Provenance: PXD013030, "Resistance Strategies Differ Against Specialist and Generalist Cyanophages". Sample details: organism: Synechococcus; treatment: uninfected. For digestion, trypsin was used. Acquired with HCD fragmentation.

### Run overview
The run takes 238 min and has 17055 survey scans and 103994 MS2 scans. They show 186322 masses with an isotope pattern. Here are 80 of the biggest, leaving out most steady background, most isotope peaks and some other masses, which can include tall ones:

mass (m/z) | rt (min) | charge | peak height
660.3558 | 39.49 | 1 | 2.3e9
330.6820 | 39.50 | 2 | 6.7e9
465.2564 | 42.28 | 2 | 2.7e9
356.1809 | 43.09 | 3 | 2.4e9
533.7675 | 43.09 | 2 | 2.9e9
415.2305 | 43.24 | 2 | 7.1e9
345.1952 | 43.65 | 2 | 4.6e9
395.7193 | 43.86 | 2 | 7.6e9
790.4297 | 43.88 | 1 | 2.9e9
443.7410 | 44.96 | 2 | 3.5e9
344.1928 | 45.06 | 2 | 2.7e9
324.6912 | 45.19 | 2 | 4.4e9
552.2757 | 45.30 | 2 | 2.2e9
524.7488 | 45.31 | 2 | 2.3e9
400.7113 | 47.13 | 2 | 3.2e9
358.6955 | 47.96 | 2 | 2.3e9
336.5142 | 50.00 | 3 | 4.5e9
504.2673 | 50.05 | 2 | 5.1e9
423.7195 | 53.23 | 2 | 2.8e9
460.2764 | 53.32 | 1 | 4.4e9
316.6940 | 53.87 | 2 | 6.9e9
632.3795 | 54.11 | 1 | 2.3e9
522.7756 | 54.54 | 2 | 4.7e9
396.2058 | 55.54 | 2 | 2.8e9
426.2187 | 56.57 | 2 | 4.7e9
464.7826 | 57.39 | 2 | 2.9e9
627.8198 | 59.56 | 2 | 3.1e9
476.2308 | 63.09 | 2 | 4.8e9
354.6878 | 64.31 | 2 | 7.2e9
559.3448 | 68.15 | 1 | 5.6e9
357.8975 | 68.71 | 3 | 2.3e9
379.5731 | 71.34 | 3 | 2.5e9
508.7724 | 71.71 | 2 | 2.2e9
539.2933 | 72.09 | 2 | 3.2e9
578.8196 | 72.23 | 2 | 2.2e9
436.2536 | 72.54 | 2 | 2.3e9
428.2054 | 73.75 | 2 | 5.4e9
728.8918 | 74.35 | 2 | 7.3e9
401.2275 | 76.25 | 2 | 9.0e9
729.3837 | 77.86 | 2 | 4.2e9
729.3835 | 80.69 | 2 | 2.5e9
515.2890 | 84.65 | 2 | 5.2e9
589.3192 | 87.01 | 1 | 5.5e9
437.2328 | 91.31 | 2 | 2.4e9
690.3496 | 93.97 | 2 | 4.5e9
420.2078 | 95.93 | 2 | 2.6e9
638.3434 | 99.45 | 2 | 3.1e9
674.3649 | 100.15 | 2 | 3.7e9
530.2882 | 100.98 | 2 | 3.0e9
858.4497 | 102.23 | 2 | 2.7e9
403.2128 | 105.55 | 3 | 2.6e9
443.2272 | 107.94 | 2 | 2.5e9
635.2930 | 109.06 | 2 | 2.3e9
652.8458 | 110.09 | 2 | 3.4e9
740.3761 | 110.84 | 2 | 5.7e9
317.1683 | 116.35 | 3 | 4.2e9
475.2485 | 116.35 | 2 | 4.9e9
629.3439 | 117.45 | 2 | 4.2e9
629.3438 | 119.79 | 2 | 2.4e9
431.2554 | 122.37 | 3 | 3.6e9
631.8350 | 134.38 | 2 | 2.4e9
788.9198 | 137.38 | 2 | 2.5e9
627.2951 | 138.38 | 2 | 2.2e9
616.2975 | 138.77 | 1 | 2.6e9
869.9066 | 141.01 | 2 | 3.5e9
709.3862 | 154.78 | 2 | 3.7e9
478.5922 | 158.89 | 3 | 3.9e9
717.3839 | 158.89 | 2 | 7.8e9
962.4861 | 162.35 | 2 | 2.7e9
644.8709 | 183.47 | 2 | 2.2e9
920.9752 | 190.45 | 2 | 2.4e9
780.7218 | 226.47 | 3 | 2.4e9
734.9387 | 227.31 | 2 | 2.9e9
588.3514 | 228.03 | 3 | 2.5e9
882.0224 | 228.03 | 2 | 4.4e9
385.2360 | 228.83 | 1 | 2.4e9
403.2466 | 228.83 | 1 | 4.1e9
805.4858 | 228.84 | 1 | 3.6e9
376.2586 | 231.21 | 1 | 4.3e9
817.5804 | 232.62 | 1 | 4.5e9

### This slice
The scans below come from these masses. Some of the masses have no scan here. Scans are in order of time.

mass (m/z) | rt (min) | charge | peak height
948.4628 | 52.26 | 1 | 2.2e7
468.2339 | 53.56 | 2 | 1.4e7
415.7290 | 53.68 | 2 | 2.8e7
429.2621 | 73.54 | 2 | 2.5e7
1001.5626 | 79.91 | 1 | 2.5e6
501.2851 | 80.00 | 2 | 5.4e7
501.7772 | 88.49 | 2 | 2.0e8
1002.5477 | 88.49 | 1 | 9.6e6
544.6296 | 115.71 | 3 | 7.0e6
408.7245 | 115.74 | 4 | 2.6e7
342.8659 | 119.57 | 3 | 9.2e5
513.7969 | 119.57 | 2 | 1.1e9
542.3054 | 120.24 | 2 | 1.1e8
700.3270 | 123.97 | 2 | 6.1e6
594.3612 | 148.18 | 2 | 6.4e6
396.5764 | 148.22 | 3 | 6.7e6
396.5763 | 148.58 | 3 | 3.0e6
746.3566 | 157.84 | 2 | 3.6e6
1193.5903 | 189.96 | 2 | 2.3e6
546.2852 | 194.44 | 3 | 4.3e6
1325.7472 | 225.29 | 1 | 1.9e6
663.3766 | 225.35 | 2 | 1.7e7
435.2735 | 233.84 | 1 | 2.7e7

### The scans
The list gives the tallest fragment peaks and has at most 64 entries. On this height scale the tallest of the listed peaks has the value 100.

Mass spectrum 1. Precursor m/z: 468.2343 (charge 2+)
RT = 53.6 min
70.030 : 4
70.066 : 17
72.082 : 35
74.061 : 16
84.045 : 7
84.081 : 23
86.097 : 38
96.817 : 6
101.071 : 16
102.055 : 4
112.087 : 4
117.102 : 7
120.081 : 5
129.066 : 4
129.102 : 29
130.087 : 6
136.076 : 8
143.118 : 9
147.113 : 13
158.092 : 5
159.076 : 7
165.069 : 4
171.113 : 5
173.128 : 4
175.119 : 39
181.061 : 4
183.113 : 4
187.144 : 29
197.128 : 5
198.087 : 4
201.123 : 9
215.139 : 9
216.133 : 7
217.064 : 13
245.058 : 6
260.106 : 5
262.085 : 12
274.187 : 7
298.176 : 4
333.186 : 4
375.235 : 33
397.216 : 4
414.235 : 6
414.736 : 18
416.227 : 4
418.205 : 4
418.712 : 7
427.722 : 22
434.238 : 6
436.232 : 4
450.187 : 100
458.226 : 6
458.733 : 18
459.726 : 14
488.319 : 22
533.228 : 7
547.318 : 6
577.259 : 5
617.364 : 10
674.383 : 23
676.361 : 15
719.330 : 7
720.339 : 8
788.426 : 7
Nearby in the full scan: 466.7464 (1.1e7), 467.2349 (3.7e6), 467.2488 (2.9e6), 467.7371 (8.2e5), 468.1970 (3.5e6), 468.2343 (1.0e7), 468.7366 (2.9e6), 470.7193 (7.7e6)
Peptide call: M(ox)NGEITVR
Certainty: very strong
Annotation: 72.082 Imm-V | 74.061 Imm-T | 84.045 Imm-E-H2O | 86.097 Imm-L/I | 102.055 Imm-E | 112.087 Imm-R-NH3 | 158.092 y1-NH3+ | 175.119 y1+ | 198.087 b2-CH4SO+ | 245.058 b2-NH3+ | 262.085 b2+ | 274.187 y2+ | 375.235 y3+ | 436.232 parent-CH4SO++ | 488.319 y4+ | 617.364 y5+ | 674.383 y6+ | 788.426 y7+

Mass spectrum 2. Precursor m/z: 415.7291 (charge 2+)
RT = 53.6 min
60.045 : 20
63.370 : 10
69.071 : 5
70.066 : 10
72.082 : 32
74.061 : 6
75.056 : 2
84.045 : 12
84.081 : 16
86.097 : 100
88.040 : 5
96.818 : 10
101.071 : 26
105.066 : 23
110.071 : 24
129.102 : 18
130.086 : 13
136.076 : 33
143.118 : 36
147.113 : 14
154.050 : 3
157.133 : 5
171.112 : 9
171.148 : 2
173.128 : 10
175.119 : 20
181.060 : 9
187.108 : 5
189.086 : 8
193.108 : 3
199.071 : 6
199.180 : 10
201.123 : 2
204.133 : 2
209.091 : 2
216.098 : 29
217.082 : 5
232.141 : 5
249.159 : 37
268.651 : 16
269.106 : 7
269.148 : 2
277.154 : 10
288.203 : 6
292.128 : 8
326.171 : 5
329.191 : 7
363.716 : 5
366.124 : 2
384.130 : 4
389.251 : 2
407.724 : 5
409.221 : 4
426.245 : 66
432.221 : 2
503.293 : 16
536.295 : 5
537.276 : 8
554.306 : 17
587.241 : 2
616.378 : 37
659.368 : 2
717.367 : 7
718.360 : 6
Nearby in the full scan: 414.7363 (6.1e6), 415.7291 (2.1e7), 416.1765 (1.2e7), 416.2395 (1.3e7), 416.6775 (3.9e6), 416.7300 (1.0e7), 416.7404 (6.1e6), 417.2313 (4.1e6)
Peptide call: IYQPGPR
Certainty: very strong
Annotation: 70.066 Imm-P | 84.045 Imm-Q-NH3 | 86.097 Imm-L/I | 101.071 Imm-Q | 136.076 Imm-Y | 175.119 y1+ | 249.159 a2+ | 277.154 b2+ | 329.191 y3+ | 409.221 y4-NH3+ | 426.245 y4+ | 537.276 y5-NH3+ | 554.306 y5+ | 717.367 y6+

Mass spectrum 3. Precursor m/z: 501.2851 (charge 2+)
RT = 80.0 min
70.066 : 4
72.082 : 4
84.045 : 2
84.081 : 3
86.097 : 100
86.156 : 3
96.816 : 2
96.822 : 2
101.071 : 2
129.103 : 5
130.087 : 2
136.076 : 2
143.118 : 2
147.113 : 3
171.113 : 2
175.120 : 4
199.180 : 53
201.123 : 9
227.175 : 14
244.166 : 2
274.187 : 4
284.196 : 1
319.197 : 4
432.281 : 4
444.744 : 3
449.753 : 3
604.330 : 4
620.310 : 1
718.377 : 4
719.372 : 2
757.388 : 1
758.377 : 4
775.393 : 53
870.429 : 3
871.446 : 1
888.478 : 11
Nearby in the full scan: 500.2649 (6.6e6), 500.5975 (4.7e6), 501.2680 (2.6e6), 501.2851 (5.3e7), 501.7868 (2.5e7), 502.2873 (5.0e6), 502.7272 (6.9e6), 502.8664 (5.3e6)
Peptide call: ILGNGDLTAK
Certainty: very strong
Annotation: 84.081 Imm-K-NH3 | 86.097 Imm-L/I | 129.103 y1-H2O+ | 130.087 y1-NH3+ | 143.118 int. LG-CO | 147.113 y1+ | 171.113 int. LG | 199.180 a2+ | 201.123 y2-NH3+ | 227.175 b2+ | 284.196 b3+ | 319.197 y3+ | 432.281 y4+ | 444.744 y9++ | 604.330 y6+ | 718.377 y7+ | 757.388 y8-H2O+ | 775.393 y8+ | 871.446 y9-NH3+ | 888.478 y9+

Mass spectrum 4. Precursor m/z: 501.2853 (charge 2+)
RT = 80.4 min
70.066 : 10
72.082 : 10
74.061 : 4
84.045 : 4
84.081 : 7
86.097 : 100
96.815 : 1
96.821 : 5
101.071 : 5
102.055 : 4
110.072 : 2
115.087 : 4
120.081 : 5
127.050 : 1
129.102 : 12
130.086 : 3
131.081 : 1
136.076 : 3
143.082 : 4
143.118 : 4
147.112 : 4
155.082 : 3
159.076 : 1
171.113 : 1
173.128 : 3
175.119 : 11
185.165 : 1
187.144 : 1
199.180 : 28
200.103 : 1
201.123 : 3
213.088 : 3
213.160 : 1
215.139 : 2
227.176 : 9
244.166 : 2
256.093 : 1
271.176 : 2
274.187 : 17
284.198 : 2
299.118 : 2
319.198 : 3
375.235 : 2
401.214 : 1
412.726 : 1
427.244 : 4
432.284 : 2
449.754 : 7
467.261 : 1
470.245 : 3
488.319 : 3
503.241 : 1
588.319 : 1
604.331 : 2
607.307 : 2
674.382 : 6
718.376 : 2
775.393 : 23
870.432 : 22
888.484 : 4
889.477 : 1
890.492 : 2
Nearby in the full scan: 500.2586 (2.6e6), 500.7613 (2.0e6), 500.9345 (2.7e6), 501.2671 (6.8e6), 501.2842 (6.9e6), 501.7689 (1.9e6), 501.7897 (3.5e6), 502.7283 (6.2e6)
The same precursor as scan 3 and at about the same time. Shared peaks include that scan's b3+, y1+, y3+, y4+, y6+, y7+, y8+ and y9+.
Peptide call: ILGNGDLTAK
Certainty: very strong
Annotation: 74.061 Imm-T | 84.081 Imm-K-NH3 | 86.097 Imm-L/I | 129.102 y1-H2O+ | 130.086 y1-NH3+ | 143.118 int. LG-CO | 147.112 y1+ | 171.113 int. LG | 187.144 int. LT-CO | 199.180 a2+ | 201.123 y2-NH3+ | 215.139 int. LT | 227.176 b2+ | 284.198 b3+ | 319.198 y3+ | 432.284 y4+ | 604.331 y6+ | 718.376 y7+ | 775.393 y8+ | 888.484 y9+

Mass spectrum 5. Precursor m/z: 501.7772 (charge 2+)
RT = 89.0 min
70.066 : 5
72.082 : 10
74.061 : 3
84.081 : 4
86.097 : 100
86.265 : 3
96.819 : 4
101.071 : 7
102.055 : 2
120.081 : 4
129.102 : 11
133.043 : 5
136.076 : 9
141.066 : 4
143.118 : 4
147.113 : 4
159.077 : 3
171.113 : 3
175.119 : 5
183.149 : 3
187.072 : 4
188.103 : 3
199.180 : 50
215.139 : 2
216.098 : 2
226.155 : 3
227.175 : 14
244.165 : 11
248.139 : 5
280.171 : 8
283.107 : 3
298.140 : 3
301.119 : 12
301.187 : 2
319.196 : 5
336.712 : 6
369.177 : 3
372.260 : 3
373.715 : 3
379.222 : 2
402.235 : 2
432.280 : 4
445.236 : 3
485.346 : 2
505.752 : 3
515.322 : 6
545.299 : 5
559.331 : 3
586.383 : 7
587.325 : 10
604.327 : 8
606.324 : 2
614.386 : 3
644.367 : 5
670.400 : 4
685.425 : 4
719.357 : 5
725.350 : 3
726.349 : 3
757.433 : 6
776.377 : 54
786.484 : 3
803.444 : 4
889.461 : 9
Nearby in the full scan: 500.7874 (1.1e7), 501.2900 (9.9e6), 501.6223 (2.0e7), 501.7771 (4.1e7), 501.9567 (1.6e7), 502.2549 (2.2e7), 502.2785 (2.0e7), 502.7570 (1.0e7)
Relative to scan 4, the neutral mass is about 0.98 Da heavier. The peaks in common include scan 4's b2+, y1+, y3+, y4+ and y6+. Shifted by that mass: that scan's y7+ to 719.357, y8+ to 776.377, y9+ to 889.461.
Peptide call: ILGN(deam)GDLTAK
Certainty: very strong
Annotation: 74.061 Imm-T | 84.081 Imm-K-NH3 | 86.097 Imm-L/I | 129.102 y1-H2O+ | 143.118 int. LG-CO | 147.113 y1+ | 171.113 int. LG | 199.180 a2+ | 215.139 int. LT | 227.175 b2+ | 301.187 y3-H2O+ | 319.196 y3+ | 432.280 y4+ | 445.236 y9++ | 604.327 y6+ | 719.357 y7+ | 776.377 y8+ | 889.461 y9+

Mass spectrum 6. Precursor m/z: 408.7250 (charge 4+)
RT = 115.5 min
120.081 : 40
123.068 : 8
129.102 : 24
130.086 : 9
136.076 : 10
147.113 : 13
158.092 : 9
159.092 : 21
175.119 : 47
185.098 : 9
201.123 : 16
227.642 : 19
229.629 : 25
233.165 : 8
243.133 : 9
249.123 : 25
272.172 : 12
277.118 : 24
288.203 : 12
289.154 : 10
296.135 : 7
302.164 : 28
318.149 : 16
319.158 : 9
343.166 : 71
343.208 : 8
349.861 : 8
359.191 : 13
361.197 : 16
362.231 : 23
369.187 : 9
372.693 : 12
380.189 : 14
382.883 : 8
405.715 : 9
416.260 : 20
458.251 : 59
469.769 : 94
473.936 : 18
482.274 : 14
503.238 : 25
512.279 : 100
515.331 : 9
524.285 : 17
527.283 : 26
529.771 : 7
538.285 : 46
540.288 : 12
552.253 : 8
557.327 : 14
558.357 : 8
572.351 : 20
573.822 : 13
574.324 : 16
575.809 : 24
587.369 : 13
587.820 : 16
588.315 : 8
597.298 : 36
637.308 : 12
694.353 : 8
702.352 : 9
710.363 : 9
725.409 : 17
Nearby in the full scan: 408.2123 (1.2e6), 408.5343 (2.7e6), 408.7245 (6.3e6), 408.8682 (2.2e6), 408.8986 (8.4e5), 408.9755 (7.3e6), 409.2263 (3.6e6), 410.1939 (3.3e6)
Peptide call: PDRLPDGRPAVPWR
Certainty: very strong
Annotation: 158.092 y1-NH3+ | 159.092 Imm-W | 175.119 y1+ | 185.098 b3++ | 229.629 y3++ | 359.191 b10+++ | 361.197 y2+ | 369.187 b3+ | 458.251 y3+ | 469.769 y8++ | 473.936 y12+++ | 482.274 b4+ | 512.279 y13+++ | 527.283 y9++ | 529.771 b10-NH3++ | 538.285 b10++ | 540.288 y4-NH3+ | 575.809 y10++ | 587.820 b11++ | 694.353 b6+ | 725.409 y6+

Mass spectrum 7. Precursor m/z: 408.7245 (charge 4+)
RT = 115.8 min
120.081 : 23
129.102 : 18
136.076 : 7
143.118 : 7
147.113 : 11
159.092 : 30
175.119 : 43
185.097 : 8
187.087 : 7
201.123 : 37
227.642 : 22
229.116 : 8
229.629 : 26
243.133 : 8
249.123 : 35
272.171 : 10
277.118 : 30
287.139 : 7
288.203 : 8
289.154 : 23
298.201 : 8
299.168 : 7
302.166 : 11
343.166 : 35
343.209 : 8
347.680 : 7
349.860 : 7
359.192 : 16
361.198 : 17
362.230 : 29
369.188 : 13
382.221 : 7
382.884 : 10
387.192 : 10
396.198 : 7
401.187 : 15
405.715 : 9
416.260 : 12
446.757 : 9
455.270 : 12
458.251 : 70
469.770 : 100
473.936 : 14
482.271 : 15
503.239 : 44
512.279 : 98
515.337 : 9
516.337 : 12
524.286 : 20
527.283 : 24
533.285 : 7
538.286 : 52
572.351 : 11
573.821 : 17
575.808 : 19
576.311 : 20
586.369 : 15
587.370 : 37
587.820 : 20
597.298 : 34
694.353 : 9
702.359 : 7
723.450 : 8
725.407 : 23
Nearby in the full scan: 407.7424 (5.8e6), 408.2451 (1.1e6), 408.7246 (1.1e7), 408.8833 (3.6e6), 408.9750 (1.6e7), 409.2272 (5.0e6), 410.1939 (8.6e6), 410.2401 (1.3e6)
The same precursor as scan 6 and at about the same time. The peaks in common include that scan's y3+, y3++, y6+, y8++, y9++, y10++, y12+++ and y13+++.
Peptide call: PDRLPDGRPAVPWR
Certainty: very strong
Annotation: 159.092 Imm-W | 175.119 y1+ | 185.097 b3++ | 229.629 y3++ | 347.680 b6++ | 359.192 b10+++ | 361.198 y2+ | 369.188 b3+ | 382.221 int. GRPA | 458.251 y3+ | 469.770 y8++ | 473.936 y12+++ | 482.271 b4+ | 512.279 y13+++ | 527.283 y9++ | 538.286 b10++ | 575.808 y10++ | 576.311 y10++ 13C | 587.820 b11++ | 694.353 b6+ | 725.407 y6+

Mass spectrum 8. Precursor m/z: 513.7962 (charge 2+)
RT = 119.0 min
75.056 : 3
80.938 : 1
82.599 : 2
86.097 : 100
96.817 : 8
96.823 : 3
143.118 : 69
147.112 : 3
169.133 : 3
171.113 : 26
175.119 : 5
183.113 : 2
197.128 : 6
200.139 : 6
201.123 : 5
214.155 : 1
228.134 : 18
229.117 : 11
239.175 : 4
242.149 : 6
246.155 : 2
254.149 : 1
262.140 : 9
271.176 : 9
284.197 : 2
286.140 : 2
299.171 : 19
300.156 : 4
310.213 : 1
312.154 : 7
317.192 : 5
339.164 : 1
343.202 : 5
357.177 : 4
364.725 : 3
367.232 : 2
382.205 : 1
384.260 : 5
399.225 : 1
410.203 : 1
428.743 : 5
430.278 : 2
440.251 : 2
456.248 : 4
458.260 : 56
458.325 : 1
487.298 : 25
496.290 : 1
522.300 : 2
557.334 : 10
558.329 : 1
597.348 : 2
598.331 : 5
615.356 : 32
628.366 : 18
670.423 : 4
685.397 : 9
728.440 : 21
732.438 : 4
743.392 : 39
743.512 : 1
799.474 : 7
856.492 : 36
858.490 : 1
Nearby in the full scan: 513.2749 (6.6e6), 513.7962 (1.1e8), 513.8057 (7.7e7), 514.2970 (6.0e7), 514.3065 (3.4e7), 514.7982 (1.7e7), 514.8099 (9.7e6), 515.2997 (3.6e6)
Peptide call: GLIDAVPVDK
Certainty: very strong
Annotation: 86.097 Imm-L/I | 143.118 a2+ | 147.112 y1+ | 169.133 int. VP-CO | 171.113 b2+ | 197.128 int. VP | 201.123 int. ID-CO | 229.117 int. ID | 262.140 y2+ | 284.197 b3+ | 286.140 int. DAV | 300.156 int. IDA | 312.154 int. PVD | 367.232 int. AVPV | 399.225 b4+ | 428.743 y8++ | 440.251 y4-H2O+ | 458.260 y4+ | 557.334 y5+ | 628.366 y6+ | 743.392 y7+

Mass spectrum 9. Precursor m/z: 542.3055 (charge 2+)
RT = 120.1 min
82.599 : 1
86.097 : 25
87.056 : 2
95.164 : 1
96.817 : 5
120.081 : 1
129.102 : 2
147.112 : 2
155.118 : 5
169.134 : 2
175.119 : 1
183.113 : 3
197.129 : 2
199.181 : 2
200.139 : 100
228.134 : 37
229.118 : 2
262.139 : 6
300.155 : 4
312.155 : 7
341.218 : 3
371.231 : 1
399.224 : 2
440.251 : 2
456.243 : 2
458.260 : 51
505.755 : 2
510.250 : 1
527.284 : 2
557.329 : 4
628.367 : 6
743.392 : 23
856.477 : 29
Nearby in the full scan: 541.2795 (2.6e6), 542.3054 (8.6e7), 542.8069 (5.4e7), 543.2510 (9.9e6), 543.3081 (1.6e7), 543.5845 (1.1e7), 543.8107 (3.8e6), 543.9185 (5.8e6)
Against scan 8, the neutral mass is about 57.02 Da heavier. The peaks in common include scan 8's y1+, y2+, y4+, y5+, y6+ and y7+. Moved by the same mass: scan 8's b2+ to 228.134, b3+ to 341.218, b4+ to 456.243.
Peptide call: (cam)-GLIDAVPVDK
Certainty: moderate
Annotation: 86.097 Imm-L/I | 87.056 a1+ | 129.102 y1-H2O+ | 147.112 y1+ | 169.134 int. VP-CO | 197.129 int. VP | 200.139 a2+ | 228.134 b2+ | 229.118 int. ID | 262.139 y2+ | 300.155 int. IDA | 312.155 int. PVD | 341.218 b3+ | 399.224 int. IDAV | 440.251 y4-H2O+ | 456.243 b4+ | 458.260 y4+ | 527.284 b5+ | 557.329 y5+ | 628.367 y6+ | 743.392 y7+ | 856.477 y8+

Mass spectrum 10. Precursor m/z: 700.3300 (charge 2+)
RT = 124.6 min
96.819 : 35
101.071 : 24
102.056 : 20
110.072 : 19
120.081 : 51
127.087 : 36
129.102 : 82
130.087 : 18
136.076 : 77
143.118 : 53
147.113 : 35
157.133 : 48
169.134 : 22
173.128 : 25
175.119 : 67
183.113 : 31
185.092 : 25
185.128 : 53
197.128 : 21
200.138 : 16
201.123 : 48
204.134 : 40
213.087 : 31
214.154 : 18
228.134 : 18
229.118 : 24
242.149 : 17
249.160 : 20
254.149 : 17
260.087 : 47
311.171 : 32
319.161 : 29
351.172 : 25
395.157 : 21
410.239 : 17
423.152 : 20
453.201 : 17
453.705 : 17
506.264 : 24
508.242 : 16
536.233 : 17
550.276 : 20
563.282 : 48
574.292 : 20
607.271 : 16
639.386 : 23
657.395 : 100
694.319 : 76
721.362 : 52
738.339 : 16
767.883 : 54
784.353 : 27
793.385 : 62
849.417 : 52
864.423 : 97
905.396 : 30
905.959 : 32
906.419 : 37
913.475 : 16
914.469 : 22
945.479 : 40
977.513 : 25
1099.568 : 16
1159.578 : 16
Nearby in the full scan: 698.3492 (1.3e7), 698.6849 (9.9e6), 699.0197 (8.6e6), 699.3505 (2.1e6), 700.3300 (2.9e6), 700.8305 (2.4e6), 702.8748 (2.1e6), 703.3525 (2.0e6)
Peptide call: SGDYLAVMGASGSGK
Certainty: very strong
Annotation: 129.102 y1-H2O+ | 130.087 y1-NH3+ | 136.076 Imm-Y | 147.113 y1+ | 204.134 y2+ | 260.087 b3+ | 395.157 a4+ | 423.152 b4+ | 506.264 y6+ | 508.242 a5+ | 536.233 b5+ | 563.282 y7+ | 607.271 b6+ | 694.319 y8+ | 793.385 y9+ | 864.423 y10+ | 977.513 y11+

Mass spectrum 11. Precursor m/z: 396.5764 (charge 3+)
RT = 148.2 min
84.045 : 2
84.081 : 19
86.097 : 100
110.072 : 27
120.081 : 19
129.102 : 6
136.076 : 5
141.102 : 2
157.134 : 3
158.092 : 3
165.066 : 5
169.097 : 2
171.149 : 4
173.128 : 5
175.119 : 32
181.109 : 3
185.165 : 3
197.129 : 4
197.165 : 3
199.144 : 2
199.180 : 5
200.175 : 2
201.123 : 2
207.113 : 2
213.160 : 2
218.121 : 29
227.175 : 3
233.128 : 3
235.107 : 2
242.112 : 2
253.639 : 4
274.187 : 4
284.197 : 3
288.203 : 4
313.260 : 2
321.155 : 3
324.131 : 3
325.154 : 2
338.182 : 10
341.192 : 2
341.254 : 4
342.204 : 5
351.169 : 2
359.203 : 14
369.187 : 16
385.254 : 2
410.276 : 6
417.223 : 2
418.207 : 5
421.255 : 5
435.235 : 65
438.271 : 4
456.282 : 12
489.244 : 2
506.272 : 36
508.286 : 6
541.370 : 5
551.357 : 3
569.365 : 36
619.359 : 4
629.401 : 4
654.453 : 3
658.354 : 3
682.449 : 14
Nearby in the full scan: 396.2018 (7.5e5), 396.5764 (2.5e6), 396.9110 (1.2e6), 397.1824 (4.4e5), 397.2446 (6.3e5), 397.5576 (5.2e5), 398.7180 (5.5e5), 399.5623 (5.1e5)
Peptide call: KVIDLLAPYR
Certainty: very strong
Annotation: 84.081 Imm-K-NH3 | 86.097 Imm-L/I | 136.076 Imm-Y | 141.102 int. AP-CO | 158.092 y1-NH3+ | 169.097 int. AP | 175.119 y1+ | 185.165 int. VI-CO | 199.180 int. LL-CO | 200.175 a2+ | 213.160 int. VI | 218.121 y3++ | 227.175 int. LL | 253.639 y4++ | 313.260 a3+ | 321.155 y2-NH3+ | 338.182 y2+ | 341.254 b3+ | 342.204 int. IDL | 417.223 y3-H2O+ | 418.207 y3-NH3+ | 435.235 y3+ | 438.271 b4-H2O+ | 456.282 b4+ | 489.244 y4-NH3+ | 506.272 y4+ | 541.370 a5+ | 551.357 b5-H2O+ | 569.365 b5+ | 619.359 y5+ | 654.453 a6+ | 682.449 b6+

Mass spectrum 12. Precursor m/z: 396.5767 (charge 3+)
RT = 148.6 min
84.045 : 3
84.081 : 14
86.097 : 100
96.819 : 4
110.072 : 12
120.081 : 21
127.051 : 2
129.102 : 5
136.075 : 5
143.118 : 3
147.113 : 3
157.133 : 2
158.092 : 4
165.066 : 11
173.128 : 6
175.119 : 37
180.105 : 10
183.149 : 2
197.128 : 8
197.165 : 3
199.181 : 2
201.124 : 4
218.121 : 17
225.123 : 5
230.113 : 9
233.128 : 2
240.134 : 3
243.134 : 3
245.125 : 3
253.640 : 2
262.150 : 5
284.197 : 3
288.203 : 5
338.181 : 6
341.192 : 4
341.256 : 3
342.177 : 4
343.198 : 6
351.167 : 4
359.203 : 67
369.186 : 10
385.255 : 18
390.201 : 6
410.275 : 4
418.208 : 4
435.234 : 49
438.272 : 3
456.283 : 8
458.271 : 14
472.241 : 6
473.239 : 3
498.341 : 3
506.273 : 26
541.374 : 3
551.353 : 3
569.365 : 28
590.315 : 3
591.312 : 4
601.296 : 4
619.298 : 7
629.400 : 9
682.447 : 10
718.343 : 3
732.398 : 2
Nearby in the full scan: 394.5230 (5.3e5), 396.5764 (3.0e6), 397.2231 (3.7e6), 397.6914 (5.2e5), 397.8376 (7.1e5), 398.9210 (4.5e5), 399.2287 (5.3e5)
The same precursor as scan 11 and at about the same time. Shared peaks include that scan's b5+, b6+, y1+, y2+, y3+, y3++, y4+ and y4++.
Peptide call: KVIDLLAPYR
Certainty: very strong
Annotation: 84.081 Imm-K-NH3 | 86.097 Imm-L/I | 136.075 Imm-Y | 158.092 y1-NH3+ | 175.119 y1+ | 218.121 y3++ | 245.125 y4-NH3++ | 253.640 y4++ | 338.181 y2+ | 341.256 b3+ | 418.208 y3-NH3+ | 435.234 y3+ | 438.272 b4-H2O+ | 456.283 b4+ | 506.273 y4+ | 541.374 a5+ | 551.353 b5-H2O+ | 569.365 b5+ | 682.447 b6+

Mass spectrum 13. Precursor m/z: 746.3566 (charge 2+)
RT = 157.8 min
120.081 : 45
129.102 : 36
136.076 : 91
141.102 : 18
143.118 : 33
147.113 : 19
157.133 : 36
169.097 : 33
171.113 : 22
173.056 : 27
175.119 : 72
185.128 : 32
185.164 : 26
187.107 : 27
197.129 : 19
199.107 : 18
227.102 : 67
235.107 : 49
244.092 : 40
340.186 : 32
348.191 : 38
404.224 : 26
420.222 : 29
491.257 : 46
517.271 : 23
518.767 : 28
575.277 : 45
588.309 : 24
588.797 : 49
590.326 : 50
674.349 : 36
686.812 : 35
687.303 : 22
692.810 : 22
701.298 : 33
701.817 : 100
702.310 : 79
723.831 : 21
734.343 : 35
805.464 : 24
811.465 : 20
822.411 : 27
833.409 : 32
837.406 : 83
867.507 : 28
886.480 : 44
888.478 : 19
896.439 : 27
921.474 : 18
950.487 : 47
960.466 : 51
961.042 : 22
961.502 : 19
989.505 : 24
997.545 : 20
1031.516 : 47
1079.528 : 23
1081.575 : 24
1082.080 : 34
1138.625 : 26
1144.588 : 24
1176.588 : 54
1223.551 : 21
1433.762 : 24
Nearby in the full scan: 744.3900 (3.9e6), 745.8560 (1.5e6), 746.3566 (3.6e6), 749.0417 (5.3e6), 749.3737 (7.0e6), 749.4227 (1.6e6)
Peptide call: not identified

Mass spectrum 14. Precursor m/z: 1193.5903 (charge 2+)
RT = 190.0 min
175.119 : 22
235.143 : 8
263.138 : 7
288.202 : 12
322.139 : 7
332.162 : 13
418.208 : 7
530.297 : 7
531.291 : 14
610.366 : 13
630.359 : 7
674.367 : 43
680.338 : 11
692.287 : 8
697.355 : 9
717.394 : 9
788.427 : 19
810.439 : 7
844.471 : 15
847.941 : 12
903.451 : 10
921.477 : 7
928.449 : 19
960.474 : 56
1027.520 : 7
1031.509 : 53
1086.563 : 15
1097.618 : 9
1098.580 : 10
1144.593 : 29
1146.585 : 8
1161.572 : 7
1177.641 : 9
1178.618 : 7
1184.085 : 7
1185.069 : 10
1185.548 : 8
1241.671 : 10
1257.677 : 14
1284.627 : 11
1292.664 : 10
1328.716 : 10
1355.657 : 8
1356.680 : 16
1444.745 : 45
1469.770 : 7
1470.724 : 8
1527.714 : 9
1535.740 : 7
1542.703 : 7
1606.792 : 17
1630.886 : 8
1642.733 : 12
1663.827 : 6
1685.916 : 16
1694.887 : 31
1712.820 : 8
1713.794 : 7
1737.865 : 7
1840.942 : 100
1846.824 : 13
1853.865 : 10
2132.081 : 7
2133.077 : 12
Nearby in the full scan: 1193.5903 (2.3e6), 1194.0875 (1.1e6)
Peptide call: LGDDGSFPQLDGSGPVGIPM(ox)AALR
Certainty: strong
Annotation: 175.119 y1+ | 288.202 y2+ | 332.162 int. SFP | 610.366 y6-CH4SO+ | 674.367 y6+ | 692.287 b7+ | 844.471 y8+ | 847.941 y17++ | 921.477 y18++ | 1097.618 y11+ | 1185.069 parent-NH3++ | 1241.671 y13+ | 1356.680 y14+ | 1469.770 y15+ | 1542.703 b16+ | 1630.886 y17-CH4SO+ | 1694.887 y17+ | 1712.820 b18+

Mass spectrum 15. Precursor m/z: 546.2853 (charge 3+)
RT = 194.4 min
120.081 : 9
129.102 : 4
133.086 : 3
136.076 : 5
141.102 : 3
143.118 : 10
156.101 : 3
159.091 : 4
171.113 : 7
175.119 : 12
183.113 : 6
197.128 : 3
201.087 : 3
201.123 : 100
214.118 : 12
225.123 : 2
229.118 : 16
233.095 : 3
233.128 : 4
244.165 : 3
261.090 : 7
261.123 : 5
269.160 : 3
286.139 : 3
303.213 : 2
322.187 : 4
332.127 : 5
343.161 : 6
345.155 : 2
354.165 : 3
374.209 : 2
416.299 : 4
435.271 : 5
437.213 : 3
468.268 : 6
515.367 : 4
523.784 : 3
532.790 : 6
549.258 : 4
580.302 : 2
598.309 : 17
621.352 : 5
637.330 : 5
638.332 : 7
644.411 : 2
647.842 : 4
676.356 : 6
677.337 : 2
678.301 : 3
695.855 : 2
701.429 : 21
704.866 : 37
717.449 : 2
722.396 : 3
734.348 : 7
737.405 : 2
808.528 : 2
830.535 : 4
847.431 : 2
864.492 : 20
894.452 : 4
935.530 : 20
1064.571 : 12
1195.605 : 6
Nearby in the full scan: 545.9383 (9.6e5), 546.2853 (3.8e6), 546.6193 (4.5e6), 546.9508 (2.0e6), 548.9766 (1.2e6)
Peptide call: DLGGVMEAYGEVLKR
Certainty: very strong
Annotation: 136.076 Imm-Y | 143.118 int. LG-CO | 171.113 int. LG | 175.119 y1+ | 201.087 int. EA | 201.123 a2+ | 214.118 int. GGV | 229.118 b2+ | 233.095 int. ME-CO | 261.090 int. ME | 286.139 b3+ | 303.213 y2+ | 332.127 int. MEA | 343.161 b4+ | 416.299 y3+ | 468.268 y8++ | 515.367 y4+ | 523.784 y9-H2O++ | 532.790 y9++ | 598.309 y10++ | 644.411 y5+ | 647.842 y11++ | 676.356 y12++ | 695.855 y13-H2O++ | 701.429 y6+ | 704.866 y13++ | 864.492 y7+ | 935.530 y8+ | 1064.571 y9+ | 1195.605 y10+

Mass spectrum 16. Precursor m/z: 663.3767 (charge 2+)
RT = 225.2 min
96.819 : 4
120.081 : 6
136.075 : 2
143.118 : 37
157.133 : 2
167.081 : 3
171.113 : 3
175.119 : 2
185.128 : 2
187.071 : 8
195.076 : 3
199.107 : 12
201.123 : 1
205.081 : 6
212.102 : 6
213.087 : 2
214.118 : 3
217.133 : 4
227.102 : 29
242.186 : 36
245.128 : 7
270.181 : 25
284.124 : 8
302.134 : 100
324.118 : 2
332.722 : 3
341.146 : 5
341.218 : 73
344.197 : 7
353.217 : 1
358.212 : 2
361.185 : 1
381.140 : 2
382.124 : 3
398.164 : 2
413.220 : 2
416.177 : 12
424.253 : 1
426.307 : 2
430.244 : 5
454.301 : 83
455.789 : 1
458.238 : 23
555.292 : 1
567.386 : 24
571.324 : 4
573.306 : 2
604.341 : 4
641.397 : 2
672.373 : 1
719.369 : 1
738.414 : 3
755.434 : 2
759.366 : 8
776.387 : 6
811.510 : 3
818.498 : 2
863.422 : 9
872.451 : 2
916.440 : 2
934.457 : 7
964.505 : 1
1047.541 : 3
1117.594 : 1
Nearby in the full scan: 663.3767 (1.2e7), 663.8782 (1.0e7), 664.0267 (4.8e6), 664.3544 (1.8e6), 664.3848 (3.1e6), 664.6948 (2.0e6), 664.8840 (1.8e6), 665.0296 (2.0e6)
Peptide call: (cam)-IVALLPFVNPEG
Certainty: strong
Annotation: 120.081 Imm-F | 143.118 a1+ | 157.133 int. AL-CO | 171.113 b1+ | 185.128 int. AL | 187.071 y2-H2O+ | 199.107 int. PE-CO | 205.081 y2+ | 212.102 int. NP | 214.118 int. VN | 217.133 int. PF-CO | 227.102 int. PE | 242.186 a2+ | 245.128 int. PF | 270.181 b2+ | 284.124 y3-H2O+ | 302.134 y3+ | 341.146 int. NPE | 341.218 b3+ | 344.197 int. PFV | 358.212 int. LPF | 361.185 int. FVN | 398.164 y4-H2O+ | 416.177 y4+ | 426.307 a4+ | 454.301 b4+ | 458.238 int. PFVN | 555.292 int. PFVNP | 567.386 b5+ | 759.366 y7+ | 811.510 b7+ | 872.451 y8+

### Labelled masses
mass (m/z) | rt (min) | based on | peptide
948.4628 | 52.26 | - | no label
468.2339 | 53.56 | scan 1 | M(ox)NGEITVR
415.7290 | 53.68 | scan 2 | IYQPGPR
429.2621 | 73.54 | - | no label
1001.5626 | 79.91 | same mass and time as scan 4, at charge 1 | ILGNGDLTAK
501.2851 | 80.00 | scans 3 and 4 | ILGNGDLTAK
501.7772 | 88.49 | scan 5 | ILGN(deam)GDLTAK
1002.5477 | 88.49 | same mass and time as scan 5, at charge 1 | ILGN(deam)GDLTAK
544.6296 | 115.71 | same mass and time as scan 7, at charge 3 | PDRLPDGRPAVPWR
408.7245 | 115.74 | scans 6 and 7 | PDRLPDGRPAVPWR
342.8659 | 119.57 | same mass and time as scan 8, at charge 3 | GLIDAVPVDK
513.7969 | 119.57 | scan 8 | GLIDAVPVDK
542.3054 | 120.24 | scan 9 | (cam)-GLIDAVPVDK (uncertain)
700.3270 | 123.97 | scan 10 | SGDYLAVMGASGSGK
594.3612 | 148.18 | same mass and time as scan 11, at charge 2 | KVIDLLAPYR
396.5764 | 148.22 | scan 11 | KVIDLLAPYR
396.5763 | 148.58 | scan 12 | KVIDLLAPYR
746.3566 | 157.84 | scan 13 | no label
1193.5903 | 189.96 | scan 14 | LGDDGSFPQLDGSGPVGIPM(ox)AALR
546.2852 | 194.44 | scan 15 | DLGGVMEAYGEVLKR
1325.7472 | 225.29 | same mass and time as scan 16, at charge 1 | (cam)-IVALLPFVNPEG
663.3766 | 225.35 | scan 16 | (cam)-IVALLPFVNPEG
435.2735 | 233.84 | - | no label